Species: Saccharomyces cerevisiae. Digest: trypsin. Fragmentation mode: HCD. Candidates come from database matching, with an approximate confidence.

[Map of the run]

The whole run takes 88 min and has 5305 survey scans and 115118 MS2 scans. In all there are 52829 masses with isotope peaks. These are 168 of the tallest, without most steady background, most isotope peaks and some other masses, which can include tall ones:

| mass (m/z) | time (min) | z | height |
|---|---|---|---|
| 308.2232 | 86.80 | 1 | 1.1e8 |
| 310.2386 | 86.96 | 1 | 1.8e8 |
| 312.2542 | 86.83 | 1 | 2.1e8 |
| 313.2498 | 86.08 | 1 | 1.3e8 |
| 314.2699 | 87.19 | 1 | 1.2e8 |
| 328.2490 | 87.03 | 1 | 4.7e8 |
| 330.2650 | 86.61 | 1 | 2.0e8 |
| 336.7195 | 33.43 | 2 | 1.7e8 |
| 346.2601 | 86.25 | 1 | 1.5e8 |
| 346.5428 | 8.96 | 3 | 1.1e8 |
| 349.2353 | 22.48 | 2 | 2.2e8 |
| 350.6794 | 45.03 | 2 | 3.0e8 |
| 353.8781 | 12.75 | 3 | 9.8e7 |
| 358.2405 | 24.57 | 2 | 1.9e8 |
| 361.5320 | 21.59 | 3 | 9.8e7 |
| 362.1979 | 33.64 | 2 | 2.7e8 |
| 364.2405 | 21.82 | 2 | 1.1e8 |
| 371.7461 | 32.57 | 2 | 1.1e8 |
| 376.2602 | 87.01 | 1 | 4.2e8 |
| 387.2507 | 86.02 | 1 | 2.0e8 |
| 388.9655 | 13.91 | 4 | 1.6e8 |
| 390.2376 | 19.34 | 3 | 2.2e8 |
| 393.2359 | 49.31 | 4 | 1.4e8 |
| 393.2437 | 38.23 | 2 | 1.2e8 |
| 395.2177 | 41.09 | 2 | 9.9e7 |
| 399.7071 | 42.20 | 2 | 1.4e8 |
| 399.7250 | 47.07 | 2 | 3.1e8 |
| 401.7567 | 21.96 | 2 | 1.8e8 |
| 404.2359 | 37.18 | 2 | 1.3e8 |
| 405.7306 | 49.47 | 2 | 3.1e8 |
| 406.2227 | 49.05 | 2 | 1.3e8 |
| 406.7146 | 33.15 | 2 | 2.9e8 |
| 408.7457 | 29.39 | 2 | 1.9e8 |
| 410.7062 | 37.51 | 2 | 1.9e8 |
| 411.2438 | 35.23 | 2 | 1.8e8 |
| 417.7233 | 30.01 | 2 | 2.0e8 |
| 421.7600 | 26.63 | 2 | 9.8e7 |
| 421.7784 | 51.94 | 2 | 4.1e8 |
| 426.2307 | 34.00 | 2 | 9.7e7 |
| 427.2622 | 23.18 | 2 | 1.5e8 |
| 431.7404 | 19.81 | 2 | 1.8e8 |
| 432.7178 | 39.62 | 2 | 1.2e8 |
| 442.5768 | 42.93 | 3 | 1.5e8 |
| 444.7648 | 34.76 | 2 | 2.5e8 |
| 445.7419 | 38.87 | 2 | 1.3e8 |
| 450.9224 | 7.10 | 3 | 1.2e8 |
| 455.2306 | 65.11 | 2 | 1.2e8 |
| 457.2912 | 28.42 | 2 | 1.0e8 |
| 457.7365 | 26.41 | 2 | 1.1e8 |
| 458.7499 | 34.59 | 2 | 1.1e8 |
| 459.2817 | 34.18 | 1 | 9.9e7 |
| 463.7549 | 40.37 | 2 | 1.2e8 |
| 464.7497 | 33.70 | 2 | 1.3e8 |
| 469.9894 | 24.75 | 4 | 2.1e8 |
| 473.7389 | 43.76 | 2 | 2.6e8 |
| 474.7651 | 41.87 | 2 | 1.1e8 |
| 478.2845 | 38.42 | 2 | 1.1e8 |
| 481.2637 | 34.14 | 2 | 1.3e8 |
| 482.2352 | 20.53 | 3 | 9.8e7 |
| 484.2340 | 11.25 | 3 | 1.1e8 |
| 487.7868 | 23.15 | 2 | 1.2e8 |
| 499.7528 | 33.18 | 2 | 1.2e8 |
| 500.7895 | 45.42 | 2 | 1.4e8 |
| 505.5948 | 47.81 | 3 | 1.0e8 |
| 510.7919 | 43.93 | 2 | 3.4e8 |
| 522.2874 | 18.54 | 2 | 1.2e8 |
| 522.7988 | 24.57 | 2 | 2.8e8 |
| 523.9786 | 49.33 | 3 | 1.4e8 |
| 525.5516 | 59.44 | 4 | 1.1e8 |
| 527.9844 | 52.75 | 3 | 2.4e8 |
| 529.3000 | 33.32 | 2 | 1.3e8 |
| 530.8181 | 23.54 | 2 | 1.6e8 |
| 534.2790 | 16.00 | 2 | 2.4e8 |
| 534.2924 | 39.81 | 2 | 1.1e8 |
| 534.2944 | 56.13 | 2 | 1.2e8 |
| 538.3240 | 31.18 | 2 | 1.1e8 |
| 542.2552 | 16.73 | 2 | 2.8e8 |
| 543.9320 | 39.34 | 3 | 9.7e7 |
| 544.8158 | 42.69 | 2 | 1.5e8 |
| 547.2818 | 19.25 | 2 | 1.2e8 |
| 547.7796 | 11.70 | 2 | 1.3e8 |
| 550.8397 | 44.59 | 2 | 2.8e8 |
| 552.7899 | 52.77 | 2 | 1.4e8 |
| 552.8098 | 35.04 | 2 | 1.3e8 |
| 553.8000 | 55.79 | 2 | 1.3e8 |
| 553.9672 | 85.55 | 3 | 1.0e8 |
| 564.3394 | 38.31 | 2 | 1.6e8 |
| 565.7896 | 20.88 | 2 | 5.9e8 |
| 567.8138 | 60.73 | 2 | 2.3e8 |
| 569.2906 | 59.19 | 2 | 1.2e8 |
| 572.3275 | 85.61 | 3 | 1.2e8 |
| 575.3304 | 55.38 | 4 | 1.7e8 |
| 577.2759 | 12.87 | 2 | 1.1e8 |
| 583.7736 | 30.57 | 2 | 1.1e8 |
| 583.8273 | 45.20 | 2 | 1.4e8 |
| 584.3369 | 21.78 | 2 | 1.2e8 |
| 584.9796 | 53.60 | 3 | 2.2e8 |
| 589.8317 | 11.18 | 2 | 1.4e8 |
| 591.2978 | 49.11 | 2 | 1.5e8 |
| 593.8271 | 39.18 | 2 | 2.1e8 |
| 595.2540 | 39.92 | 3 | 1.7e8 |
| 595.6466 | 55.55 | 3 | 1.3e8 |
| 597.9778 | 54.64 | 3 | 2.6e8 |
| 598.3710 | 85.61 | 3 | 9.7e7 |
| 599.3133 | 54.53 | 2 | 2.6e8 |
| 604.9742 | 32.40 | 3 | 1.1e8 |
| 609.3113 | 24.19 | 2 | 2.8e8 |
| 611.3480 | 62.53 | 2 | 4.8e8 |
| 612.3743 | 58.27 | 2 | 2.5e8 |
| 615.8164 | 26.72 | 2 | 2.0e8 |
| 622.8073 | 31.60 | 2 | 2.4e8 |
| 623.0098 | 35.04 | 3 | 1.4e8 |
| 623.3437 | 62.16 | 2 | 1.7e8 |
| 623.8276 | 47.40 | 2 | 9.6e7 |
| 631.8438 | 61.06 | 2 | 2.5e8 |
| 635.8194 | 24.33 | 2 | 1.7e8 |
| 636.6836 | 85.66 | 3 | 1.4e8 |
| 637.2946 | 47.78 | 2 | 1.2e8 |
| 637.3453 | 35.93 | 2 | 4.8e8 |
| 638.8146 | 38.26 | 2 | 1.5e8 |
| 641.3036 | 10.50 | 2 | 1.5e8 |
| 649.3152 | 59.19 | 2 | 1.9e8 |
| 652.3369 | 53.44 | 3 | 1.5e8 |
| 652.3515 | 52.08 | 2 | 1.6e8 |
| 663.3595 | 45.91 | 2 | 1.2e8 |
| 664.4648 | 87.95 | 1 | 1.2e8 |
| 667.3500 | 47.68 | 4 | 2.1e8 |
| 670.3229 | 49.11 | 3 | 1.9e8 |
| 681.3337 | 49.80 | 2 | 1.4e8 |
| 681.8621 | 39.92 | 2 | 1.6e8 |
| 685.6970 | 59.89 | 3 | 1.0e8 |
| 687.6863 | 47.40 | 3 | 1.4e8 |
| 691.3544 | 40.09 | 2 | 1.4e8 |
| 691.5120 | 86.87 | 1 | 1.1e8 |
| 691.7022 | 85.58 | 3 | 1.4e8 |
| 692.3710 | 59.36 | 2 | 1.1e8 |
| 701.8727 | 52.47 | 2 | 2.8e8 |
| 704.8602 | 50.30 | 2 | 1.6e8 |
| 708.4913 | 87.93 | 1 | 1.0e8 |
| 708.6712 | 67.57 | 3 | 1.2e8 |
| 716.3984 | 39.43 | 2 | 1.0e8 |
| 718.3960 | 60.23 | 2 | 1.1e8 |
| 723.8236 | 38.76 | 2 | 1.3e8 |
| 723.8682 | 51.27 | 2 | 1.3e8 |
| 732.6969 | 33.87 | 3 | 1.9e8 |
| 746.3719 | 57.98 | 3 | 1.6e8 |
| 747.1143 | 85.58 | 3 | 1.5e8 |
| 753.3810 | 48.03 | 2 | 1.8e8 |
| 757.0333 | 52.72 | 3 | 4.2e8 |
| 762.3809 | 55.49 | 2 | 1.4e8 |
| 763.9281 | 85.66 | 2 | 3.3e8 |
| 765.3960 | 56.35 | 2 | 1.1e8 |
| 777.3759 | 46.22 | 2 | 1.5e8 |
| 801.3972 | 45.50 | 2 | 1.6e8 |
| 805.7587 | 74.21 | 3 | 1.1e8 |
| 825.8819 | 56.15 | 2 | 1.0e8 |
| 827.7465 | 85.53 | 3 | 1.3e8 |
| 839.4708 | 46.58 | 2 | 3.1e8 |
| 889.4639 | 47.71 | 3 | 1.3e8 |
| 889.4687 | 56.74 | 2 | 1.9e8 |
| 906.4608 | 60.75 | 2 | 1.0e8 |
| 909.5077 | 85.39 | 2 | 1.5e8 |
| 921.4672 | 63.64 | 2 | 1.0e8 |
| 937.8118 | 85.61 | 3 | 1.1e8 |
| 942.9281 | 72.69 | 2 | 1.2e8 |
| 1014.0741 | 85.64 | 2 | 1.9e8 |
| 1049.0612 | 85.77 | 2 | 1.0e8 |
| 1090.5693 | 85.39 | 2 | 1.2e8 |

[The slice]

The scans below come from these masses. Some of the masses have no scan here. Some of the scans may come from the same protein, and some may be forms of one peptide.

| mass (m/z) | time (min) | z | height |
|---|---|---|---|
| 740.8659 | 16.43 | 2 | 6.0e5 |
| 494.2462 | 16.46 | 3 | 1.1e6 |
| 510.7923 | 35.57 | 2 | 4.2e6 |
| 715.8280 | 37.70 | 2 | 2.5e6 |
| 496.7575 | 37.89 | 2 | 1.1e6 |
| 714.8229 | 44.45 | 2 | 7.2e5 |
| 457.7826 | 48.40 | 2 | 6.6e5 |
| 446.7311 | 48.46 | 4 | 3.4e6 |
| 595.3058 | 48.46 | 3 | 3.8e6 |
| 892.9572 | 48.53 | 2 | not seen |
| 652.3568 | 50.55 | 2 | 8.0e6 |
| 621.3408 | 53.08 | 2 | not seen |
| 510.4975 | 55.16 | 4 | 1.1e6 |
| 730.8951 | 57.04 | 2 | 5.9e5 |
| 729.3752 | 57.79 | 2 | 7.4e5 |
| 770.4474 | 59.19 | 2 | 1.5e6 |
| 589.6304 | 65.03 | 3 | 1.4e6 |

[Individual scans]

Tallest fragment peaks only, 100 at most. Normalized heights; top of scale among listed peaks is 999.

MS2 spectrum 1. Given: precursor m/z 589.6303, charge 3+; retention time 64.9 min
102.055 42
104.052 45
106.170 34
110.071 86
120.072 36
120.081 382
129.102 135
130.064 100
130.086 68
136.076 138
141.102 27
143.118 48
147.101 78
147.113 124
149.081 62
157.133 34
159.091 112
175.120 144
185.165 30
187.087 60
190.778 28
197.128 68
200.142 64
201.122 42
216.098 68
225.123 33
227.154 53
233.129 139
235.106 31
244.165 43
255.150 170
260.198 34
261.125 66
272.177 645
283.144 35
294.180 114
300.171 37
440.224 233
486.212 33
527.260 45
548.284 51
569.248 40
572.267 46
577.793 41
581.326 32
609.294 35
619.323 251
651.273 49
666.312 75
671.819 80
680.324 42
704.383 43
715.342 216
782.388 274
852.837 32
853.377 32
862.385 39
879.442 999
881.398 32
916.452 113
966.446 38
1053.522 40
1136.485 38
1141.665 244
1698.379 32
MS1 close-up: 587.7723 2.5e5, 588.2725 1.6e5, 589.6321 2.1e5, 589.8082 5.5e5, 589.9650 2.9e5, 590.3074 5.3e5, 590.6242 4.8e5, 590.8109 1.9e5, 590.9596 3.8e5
What each peak is: 147.113 = y1 +K; 294.180 = y2 +F; 609.294 = y4 +WE; 666.312 = y5 +G; 916.452 = y7 +HL; 1053.522 = y8 +H; 527.260 = y8++; 577.793 = y9++ +T; 671.819 = y11++ +GM; 715.342 = y12++ +S; 225.123 = b2 +[-17.0265]-QL; 129.102 = y1-H2O; 130.086 = y1-NH3; 197.128 = a2; 102.055 = imm E; 104.052 = imm M; 110.071 = imm H; 120.081 = imm F; 159.091 = imm W
ID: [-17.0265]-QLISGMTHHLGWEFK
Confidence: 0.99
From: Aminopeptidase 2, mitochondrial (APE2, P32454)

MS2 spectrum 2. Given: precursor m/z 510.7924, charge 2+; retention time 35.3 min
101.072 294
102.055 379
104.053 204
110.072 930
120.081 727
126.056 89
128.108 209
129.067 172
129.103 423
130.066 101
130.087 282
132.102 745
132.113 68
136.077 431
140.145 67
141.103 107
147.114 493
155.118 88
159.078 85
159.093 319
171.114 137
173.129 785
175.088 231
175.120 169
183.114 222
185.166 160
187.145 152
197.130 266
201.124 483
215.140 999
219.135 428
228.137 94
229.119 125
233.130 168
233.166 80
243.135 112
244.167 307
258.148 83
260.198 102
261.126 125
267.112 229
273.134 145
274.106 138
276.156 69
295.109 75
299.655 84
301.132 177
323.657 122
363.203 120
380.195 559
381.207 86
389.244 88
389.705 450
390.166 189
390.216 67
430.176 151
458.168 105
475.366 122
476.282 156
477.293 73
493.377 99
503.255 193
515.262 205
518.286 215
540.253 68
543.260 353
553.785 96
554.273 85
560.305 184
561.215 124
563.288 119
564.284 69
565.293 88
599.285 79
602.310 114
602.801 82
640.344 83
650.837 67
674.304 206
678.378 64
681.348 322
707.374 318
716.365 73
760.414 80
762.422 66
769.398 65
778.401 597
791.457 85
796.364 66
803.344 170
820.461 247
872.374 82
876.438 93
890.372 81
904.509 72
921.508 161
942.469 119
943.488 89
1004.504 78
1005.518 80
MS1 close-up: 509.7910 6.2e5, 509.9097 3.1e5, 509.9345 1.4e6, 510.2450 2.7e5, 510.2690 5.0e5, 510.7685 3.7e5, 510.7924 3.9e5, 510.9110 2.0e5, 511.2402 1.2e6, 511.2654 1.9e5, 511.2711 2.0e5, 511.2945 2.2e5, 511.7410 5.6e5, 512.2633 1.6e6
What each peak is: 147.114 = y1 +K; 244.167 = y2 +P; 560.305 = y5 +NTT; 707.374 = y6 +F; 820.461 = y7 +L; 921.508 = y8 +T; 201.124 = b2 +VT; 129.103 = y1-H2O; 130.087 = y1-NH3; 183.114 = b2-H2O; 173.129 = a2; 120.081 = imm F
ID: VTLFNTTPK
Confidence: 0.99
From: Aminopeptidase 2, mitochondrial (APE2, P32454)
Further peaks fit a co-eluting peptide: IEHYMESI [z=2] - 132.102 = y1; 219.135 = y2; 243.135 = b2; 380.195 = b3; 543.260 = b4; 674.304 = b5; 803.344 = b6; 890.372 = b7

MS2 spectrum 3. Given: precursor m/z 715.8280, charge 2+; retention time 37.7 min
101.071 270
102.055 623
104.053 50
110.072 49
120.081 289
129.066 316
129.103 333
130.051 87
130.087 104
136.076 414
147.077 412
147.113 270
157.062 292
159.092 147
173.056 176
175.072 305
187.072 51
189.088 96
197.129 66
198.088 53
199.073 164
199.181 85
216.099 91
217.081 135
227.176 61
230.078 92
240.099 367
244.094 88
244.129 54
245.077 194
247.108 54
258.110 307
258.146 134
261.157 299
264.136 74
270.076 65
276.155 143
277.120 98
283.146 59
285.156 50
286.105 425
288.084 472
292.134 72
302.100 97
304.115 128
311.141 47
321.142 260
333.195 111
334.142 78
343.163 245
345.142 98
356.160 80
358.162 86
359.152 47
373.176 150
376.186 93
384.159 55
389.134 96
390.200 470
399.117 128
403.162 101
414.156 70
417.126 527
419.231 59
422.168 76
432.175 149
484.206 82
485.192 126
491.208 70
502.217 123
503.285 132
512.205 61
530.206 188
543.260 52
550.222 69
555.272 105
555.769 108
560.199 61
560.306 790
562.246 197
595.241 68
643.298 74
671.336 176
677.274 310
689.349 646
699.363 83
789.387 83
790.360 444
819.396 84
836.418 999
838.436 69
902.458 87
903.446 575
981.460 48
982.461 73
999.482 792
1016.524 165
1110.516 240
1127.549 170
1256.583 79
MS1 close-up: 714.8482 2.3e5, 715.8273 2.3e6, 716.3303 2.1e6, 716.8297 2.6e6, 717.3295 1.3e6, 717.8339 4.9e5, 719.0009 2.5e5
What each peak is: 147.113 = y1 +K; 276.155 = y2 +E; 390.200 = y3 +N; 503.285 = y4 +L; 560.306 = y5 +G; 689.349 = y6 +E; 836.418 = y7 +F; 999.482 = y8 +Y; 1127.549 = y9 +Q; 1256.583 = y10 +E; 175.072 = b2 +SS; 304.115 = b3 +E; 432.175 = b4 +Q; 595.241 = b5 +Y; 129.103 = y1-H2O; 130.087 = y1-NH3; 258.146 = y2-H2O; 373.176 = y3-NH3; 671.336 = y6-H2O; 819.396 = y7-NH3; 982.461 = y8-NH3; 1110.516 = y9-NH3; 555.272 = y9-H2O++; 157.062 = b2-H2O; 286.105 = b3-H2O; 147.077 = a2; 187.072 = int EG; 189.088 = int SE-CO; 199.073 = int SE-H2O; 216.099 = int NE-CO; 217.081 = int SE; 240.099 = int EQ-H2O; 244.094 = int NE; 258.110 = int EQ; 277.120 = int FE; 283.146 = int YF-CO; 285.156 = int GLN; 311.141 = int YF; 334.142 = int FEG; 345.142 = int SEQ; 101.071 = imm Q; 102.055 = imm E; 120.081 = imm F; 136.076 = imm Y; 555.769 = y9-H2O++ isotope
ID: SSEQYFEGLNEK
Confidence: 0.99
From: Protein PET54 (PET54, P10834)

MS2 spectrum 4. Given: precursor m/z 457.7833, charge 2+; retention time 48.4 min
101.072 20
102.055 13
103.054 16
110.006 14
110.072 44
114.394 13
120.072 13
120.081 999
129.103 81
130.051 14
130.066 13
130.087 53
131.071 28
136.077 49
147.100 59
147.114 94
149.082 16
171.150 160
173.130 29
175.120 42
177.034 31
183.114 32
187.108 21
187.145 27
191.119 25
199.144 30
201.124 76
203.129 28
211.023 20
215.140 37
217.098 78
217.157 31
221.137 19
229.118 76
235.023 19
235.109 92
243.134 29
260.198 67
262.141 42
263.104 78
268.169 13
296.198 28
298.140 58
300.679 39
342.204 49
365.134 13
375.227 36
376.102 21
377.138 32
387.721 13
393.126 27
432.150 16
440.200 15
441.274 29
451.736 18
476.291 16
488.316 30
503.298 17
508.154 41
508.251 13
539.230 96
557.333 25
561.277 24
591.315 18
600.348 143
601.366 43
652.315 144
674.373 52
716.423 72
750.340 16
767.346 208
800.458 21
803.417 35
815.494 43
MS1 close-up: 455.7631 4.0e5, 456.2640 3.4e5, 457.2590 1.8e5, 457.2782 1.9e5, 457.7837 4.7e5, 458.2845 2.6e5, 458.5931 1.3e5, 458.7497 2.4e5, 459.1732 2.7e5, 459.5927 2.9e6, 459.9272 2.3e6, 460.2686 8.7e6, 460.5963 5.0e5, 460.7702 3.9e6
What each peak is: 147.114 = y1 +K; 262.141 = y2 +D; 375.227 = y3 +L; 488.316 = y4 +L; 716.423 = y6 +DL; 815.494 = y7 +V; 199.144 = b2 +VV; 129.103 = y1-H2O; 130.087 = y1-NH3; 171.150 = a2
ID: VVDLLLDK
Confidence: 0.90
From: Aminopeptidase 2, mitochondrial (APE2, P32454)

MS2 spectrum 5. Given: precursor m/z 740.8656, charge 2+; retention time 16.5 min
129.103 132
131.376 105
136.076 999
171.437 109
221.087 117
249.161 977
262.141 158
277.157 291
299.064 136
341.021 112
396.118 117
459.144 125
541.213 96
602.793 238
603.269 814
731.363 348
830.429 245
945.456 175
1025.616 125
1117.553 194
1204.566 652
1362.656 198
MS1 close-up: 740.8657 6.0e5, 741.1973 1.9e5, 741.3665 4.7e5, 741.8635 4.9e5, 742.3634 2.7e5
What each peak is: 262.141 = y2 +DK; 603.269 = y5 +PDE; 731.363 = y6 +K; 830.429 = y7 +V; 945.456 = y8 +D; 1117.553 = y10 +TA; 1204.566 = y11 +S; 602.793 = y11++; 277.157 = b2 +YL; 129.103 = y1-H2O; 249.161 = a2; 136.076 = imm Y
ID: YLSTADVKPDEDK
Confidence: 0.99
From: Aminopeptidase 2, mitochondrial (APE2, P32454)

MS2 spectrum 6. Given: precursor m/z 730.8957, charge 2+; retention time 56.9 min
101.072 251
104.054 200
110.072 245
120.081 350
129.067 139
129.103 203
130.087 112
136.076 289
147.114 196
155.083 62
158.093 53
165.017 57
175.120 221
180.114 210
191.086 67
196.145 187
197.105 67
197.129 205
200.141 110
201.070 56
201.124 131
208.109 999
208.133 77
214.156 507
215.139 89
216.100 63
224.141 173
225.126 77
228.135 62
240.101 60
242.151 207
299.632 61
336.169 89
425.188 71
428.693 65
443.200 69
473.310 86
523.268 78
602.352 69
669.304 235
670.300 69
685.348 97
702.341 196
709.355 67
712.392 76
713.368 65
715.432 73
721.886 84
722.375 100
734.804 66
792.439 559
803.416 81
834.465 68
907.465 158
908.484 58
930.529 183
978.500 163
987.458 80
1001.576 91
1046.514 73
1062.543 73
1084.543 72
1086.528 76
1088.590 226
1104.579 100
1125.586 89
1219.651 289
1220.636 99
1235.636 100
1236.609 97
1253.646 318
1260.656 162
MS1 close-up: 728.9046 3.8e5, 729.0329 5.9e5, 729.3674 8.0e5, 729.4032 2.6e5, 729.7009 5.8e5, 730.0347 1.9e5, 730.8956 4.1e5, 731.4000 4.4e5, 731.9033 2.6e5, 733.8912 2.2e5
What each peak is: 147.114 = y1 +K; 473.310 = y4 +NIV; 602.352 = y5 +E; 715.432 = y6 +L; 930.529 = y8 +SQ; 1001.576 = y9 +A; 1088.590 = y10 +S; 1219.651 = y11 +M; 242.151 = b2 +QI; 129.103 = y1-H2O; 130.087 = y1-NH3; 224.141 = b2-H2O; 225.126 = b2-NH3; 443.200 = b4-NH3; 101.072 = a1; 214.156 = a2; 721.886 = precursor-H2O++; 722.375 = precursor-NH3++; 104.054 = imm M
ID: QIMSASQLENIVK
Confidence: 0.99
From: Putative lipoate-protein ligase A (AIM22, P47051)

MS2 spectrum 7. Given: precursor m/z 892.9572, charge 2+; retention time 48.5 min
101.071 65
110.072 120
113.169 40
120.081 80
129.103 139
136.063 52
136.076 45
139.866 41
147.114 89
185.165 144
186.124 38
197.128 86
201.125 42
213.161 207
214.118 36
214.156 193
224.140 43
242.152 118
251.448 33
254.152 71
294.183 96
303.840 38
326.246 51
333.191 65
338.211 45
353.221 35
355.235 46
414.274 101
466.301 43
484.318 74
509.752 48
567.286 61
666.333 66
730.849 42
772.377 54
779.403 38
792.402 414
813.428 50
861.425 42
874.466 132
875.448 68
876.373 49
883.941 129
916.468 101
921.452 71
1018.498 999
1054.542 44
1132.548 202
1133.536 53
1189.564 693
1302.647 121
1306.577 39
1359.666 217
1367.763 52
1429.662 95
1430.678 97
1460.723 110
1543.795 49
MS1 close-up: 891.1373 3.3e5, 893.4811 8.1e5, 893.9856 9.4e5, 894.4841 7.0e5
What each peak is: 147.114 = y1 +K; 294.183 = y2 +F; 666.333 = y5 +GWE; 779.403 = y6 +L; 916.468 = y7 +H; 1429.662 = y12; 242.152 = b2 +QL; 355.235 = b3 +I; 129.103 = y1-H2O; 224.140 = b2-H2O; 338.211 = b3-NH3; 101.071 = a1; 214.156 = a2; 883.941 = precursor-NH3++; 110.072 = imm H; 120.081 = imm F
ID: QLISGMTHHLGWEFK picked at isotope +1
Confidence: 0.90
From: Aminopeptidase 2, mitochondrial (APE2, P32454)

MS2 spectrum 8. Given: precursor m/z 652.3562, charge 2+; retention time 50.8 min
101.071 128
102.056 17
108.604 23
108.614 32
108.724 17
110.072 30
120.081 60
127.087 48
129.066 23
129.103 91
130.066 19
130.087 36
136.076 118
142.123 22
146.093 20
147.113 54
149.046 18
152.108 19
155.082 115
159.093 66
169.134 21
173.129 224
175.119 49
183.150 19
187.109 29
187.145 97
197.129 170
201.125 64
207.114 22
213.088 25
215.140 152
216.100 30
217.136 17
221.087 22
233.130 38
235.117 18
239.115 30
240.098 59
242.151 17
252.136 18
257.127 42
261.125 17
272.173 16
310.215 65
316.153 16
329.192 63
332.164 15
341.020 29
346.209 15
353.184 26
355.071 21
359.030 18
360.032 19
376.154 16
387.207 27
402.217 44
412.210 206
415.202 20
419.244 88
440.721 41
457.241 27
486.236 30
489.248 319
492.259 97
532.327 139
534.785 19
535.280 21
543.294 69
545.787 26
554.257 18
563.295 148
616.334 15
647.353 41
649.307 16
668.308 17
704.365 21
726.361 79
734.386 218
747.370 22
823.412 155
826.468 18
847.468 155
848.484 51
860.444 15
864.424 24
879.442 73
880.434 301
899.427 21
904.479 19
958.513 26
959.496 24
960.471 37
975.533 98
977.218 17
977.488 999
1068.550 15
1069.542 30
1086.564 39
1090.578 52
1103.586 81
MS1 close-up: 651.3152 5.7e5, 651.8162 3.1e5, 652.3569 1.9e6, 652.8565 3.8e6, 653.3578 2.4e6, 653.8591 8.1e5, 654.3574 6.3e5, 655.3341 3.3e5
What each peak is: 175.119 = y1 +R; 419.244 = y3 +PF; 532.327 = y4 +L; 647.353 = y5 +D; 734.386 = y6 +S; 847.468 = y7 +I; 975.533 = y8 +Q; 1103.586 = y9 +Q; 201.125 = b2 +TV; 457.241 = b4 +QQ; 402.217 = y3-NH3; 958.513 = y8-NH3; 1086.564 = y9-NH3; 543.294 = y9-H2O++; 173.129 = a2; 316.153 = int ISD; 101.071 = imm Q; 120.081 = imm F
ID: TVQQISDLPFR
Confidence: 0.99
From: Mitochondrial import inner membrane translocase subunit TIM22 (TIM22, Q12328)

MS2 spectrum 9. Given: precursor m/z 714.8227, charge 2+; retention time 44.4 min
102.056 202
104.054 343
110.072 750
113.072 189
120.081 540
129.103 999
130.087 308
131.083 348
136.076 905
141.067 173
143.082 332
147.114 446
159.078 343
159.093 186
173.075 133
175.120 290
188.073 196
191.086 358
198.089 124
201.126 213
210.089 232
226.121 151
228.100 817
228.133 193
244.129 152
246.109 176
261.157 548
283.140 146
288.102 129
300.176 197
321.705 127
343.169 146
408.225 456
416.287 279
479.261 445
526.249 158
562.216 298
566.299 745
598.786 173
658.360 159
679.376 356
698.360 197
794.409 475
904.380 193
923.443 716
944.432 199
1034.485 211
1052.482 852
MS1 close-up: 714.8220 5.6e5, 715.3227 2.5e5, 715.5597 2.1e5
What each peak is: 147.114 = y1 +K; 261.157 = y2 +N; 408.225 = y3 +F; 479.261 = y4 +A; 566.299 = y5 +S; 679.376 = y6 +I; 794.409 = y7 +D; 923.443 = y8 +E; 1052.482 = y9 +E; 159.078 = b2 +AS; 246.109 = b3 +S; 129.103 = y1-H2O; 130.087 = y1-NH3; 244.129 = y2-NH3; 1034.485 = y9-H2O; 141.067 = b2-H2O; 228.100 = b3-H2O; 131.083 = a2; 102.056 = imm E; 104.054 = imm M; 120.081 = imm F
ID: ASSMEEDISAFNK
Confidence: 0.99
From: Putative lipoate-protein ligase A (AIM22, P47051)

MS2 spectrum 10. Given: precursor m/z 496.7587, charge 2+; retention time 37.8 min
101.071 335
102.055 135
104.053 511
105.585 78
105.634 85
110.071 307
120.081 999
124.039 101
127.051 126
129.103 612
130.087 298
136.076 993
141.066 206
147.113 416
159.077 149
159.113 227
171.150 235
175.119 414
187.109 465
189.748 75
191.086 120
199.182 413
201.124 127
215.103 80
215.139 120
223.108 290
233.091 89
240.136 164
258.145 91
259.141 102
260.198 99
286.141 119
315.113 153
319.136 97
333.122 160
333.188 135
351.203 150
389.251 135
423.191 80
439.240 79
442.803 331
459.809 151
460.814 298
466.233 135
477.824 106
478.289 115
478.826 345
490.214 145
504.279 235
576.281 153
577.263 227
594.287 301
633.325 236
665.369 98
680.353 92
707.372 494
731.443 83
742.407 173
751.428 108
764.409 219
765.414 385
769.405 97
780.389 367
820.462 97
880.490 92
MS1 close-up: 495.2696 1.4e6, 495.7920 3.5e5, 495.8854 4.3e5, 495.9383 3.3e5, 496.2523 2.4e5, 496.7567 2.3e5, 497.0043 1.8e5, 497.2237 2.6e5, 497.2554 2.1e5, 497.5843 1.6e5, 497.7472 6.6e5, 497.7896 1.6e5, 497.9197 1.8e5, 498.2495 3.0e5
What each peak is: 147.113 = y1 +K; 351.203 = y3 +GF; 466.233 = y4 +D; 594.287 = y5 +Q; 707.372 = y6 +I; 820.462 = y7 +I; 286.141 = b3 +GDI; 129.103 = y1-H2O; 130.087 = y1-NH3; 576.281 = y5-H2O; 577.263 = y5-NH3; 258.145 = a3; 101.071 = imm Q; 120.081 = imm F
ID: GDIIQDGFK
Confidence: 0.99
From: Putative lipoate-protein ligase A (AIM22, P47051)

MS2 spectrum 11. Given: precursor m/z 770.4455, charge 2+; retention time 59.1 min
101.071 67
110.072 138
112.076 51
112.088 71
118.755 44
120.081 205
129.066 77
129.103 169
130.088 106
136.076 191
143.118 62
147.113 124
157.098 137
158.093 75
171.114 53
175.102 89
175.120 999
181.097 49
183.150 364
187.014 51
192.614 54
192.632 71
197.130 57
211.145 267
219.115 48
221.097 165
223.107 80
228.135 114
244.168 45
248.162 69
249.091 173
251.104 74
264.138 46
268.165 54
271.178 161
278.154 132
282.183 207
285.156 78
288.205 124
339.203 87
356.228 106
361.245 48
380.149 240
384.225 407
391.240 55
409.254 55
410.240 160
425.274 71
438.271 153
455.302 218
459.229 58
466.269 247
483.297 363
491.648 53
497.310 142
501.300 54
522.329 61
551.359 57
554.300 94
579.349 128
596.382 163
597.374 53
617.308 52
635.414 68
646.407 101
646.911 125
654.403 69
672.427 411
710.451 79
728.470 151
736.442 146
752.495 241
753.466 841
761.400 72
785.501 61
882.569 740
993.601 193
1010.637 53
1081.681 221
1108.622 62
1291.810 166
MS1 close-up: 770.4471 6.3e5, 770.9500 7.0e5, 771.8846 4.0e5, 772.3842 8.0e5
What each peak is: 147.113 = y1 +K; 248.162 = y2 +T; 361.245 = y3 +L; 672.427 = y6 +PTL; 785.501 = y7 +L; 882.569 = y8 +P; 1010.637 = y9 +Q; 1081.681 = y10 +A; 1291.810 = y12 +PL; 646.407 = y12++; 249.091 = b2 +M[+15.9949]T; 459.229 = b4 +PL; 129.103 = y1-H2O; 130.088 = y1-NH3; 993.601 = y9-NH3; 497.310 = y9-NH3++; 466.269 = b5-CH4SO; 221.097 = a2; 282.183 = int PLA; 339.203 = int QPL; 410.240 = int PLAQ; 425.274 = int LPTL; 522.329 = int PLPTL; 635.414 = int PLPTLL; 101.071 = imm Q; 646.911 = y12++ isotope
ID: M[+15.9949]TPLAQPLPTLLTK
Confidence: 0.99
From: Protein PET54 (PET54, P10834)

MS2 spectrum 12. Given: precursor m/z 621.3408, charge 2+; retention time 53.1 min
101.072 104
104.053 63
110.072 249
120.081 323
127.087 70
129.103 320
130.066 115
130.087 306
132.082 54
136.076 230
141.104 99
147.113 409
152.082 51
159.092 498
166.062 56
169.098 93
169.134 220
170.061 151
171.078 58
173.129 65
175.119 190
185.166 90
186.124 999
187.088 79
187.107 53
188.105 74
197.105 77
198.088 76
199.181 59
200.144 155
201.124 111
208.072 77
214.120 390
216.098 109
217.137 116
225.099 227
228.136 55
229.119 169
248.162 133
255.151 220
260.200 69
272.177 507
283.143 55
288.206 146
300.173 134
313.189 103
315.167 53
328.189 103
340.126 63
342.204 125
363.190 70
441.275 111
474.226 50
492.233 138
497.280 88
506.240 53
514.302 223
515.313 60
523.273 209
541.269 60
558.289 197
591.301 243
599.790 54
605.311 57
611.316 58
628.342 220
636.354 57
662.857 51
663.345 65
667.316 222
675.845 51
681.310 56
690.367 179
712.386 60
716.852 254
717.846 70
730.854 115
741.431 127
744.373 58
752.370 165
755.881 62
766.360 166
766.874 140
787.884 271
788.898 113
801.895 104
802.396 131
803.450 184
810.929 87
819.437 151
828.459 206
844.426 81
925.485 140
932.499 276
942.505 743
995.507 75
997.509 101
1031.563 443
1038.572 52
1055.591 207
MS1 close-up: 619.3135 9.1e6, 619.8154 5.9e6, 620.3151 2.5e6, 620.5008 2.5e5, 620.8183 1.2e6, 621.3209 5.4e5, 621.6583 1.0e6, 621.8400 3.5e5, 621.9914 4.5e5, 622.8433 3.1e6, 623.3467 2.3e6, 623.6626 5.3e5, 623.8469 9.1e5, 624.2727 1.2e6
What each peak is: 175.119 = y1 +R; 288.206 = y2 +L; 514.302 = y4 +PE; 628.342 = y5 +N; 741.431 = y6 +L; 828.459 = y7 +S; 942.505 = y8 +N; 1055.591 = y9 +L; 300.173 = b2 +WL; 497.280 = y4-NH3; 611.316 = y5-NH3; 925.485 = y8-NH3; 1038.572 = y9-NH3; 272.177 = a2; 315.167 = int LNS; 159.092 = imm W
ID: WLNSLNPELR
Confidence: 0.99
From: Putative lipoate-protein ligase A (AIM22, P47051)

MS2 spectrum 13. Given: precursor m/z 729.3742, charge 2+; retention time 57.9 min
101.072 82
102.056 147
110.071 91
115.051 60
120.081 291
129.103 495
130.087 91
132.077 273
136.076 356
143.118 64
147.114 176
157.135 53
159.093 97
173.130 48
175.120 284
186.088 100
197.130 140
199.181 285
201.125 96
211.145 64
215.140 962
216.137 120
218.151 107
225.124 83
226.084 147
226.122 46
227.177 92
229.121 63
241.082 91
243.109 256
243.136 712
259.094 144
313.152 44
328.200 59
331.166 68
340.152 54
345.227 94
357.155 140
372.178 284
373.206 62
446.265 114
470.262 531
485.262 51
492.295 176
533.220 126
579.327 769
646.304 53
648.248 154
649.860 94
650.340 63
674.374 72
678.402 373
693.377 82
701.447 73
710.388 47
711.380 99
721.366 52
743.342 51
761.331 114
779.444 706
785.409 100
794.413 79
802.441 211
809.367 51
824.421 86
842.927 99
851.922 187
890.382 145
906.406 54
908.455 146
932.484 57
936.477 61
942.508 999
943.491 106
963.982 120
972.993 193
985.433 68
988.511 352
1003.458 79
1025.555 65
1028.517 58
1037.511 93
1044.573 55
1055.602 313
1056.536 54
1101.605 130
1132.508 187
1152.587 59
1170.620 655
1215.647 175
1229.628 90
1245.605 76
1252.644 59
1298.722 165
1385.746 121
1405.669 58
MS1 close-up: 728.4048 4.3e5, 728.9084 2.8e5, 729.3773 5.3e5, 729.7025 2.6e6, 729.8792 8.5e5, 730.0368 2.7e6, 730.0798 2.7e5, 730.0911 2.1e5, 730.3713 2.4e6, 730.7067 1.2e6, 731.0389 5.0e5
What each peak is: 147.114 = y1 +K; 218.151 = y2 +A; 446.265 = y4 +DL; 674.374 = y6 +EV; 802.441 = y7 +Q; 988.511 = y8 +W; 1101.605 = y9 +L; 1215.647 = y10 +N; 243.109 = b2 +NQ; 357.155 = b3 +N; 129.103 = y1-H2O; 130.087 = y1-NH3; 201.125 = y2-NH3; 785.409 = y7-NH3; 226.084 = b2-NH3; 101.072 = imm Q; 102.056 = imm E; 159.093 = imm W
ID: NQNLWQEVDLAK
Confidence: 0.90
From: Putative lipoate-protein ligase A (AIM22, P47051)
Further peaks fit a co-eluting peptide: LEEIDSDSKDIYTVSFGIR [z=3] - 175.120 = y1; 243.136 = b2; 345.227 = y3; 372.178 = b3; 485.262 = b4; 492.295 = y4; 579.327 = y5; 678.402 = y6; 779.444 = y7; 942.508 = y8; 1055.602 = y9; 1132.508 = b10; 1170.620 = y10; 1298.722 = y11; 1385.746 = y12

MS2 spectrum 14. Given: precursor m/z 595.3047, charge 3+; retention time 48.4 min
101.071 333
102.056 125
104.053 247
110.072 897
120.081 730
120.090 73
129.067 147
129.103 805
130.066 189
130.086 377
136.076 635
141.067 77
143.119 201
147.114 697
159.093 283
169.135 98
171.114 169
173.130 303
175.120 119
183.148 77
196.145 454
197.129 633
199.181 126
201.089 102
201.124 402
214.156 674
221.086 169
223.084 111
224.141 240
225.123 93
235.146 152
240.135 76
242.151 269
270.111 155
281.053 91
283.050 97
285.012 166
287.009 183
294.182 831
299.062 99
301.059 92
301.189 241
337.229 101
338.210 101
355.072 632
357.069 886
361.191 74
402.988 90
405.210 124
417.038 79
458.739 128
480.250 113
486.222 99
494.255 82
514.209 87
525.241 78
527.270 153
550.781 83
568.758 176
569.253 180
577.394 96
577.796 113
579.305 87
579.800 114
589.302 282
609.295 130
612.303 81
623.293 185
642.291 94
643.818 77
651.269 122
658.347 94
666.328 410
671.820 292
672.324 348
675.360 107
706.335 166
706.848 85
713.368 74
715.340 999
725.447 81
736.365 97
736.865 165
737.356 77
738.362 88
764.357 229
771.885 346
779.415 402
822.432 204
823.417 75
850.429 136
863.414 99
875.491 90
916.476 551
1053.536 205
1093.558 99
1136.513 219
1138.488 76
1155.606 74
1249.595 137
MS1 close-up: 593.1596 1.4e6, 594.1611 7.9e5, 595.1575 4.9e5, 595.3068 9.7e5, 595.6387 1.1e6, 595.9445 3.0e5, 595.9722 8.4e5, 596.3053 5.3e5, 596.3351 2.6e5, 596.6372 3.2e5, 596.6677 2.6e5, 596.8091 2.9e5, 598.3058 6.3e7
Compared with scan 1, this peptide measures about 17.02 Da heavier. Shared peaks include that scan's y1, y2, y5, y8, y8++, y9++, y11++ and y12++. Shifted by that mass: that scan's b2 to 242.151.
What each peak is: 147.114 = y1 +K; 294.182 = y2 +F; 666.328 = y5 +GWE; 779.415 = y6 +L; 916.476 = y7 +H; 458.739 = y7++; 1053.536 = y8 +H; 527.270 = y8++; 577.796 = y9++ +T; 671.820 = y11++ +GM; 715.340 = y12++ +S; 771.885 = y13++ +I; 242.151 = b2 +QL; 129.103 = y1-H2O; 130.086 = y1-NH3; 405.210 = y3-H2O; 706.335 = y12-H2O++; 224.141 = b2-H2O; 225.123 = b2-NH3; 337.229 = b3-H2O; 338.210 = b3-NH3; 713.368 = b7-H2O; 850.429 = b8-H2O; 579.305 = b11-H2O++; 579.800 = b11-NH3++; 736.865 = b13-H2O++; 737.356 = b13-NH3++; 101.071 = a1; 214.156 = a2; 589.302 = precursor-H2O+++; 143.119 = int LG-CO; 171.114 = int LG; 173.130 = int IS-CO; 201.124 = int IS; 494.255 = int HLGW; 102.056 = imm E; 104.053 = imm M; 110.072 = imm H; 120.081 = imm F; 159.093 = imm W; 672.324 = y11++ isotope
ID: QLISGMTHHLGWEFK
Confidence: 0.99
From: Aminopeptidase 2, mitochondrial (APE2, P32454)

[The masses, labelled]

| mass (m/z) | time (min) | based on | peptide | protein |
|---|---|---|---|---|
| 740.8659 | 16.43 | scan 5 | YLSTADVKPDEDK | APE2 |
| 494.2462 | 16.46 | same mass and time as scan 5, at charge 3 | YLSTADVKPDEDK | APE2 |
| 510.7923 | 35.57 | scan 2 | VTLFNTTPK | APE2 |
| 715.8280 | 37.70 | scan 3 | SSEQYFEGLNEK | PET54 |
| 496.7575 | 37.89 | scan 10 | GDIIQDGFK | AIM22 |
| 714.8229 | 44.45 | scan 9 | ASSMEEDISAFNK | AIM22 |
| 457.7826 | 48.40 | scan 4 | VVDLLLDK | APE2 |
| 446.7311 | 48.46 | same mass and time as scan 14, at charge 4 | QLISGMTHHLGWEFK | APE2 |
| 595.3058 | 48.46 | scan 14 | QLISGMTHHLGWEFK | APE2 |
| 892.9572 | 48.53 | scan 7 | QLISGMTHHLGWEFK picked at isotope +1 | APE2 |
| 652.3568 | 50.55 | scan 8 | TVQQISDLPFR | TIM22 |
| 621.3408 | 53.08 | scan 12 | WLNSLNPELR | AIM22 |
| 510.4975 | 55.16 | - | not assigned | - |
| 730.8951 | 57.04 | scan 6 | QIMSASQLENIVK | AIM22 |
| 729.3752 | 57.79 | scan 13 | NQNLWQEVDLAK | AIM22 |
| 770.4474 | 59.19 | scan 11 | M[+15.9949]TPLAQPLPTLLTK | PET54 |
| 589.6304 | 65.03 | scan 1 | [-17.0265]-QLISGMTHHLGWEFK | APE2 |

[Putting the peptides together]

- Scans 1, 2, 4, 5, 7 and 14: 4 peptides of Aminopeptidase 2, mitochondrial (APE2, P32454). These scans cover residues 277-285, 372-379, 567-579 and 717-731 of its 952 residues.
- Scans 3 and 11: 2 peptides of Protein PET54 (PET54, P10834). These scans cover residues 135-148 and 162-173 of its 293 residues.
- Scans 6, 9, 10, 12 and 13: 5 peptides of Putative lipoate-protein ligase A (AIM22, P47051). These scans cover residues 75-87, 100-112, 166-177, 225-234 and 241-249 of its 409 residues.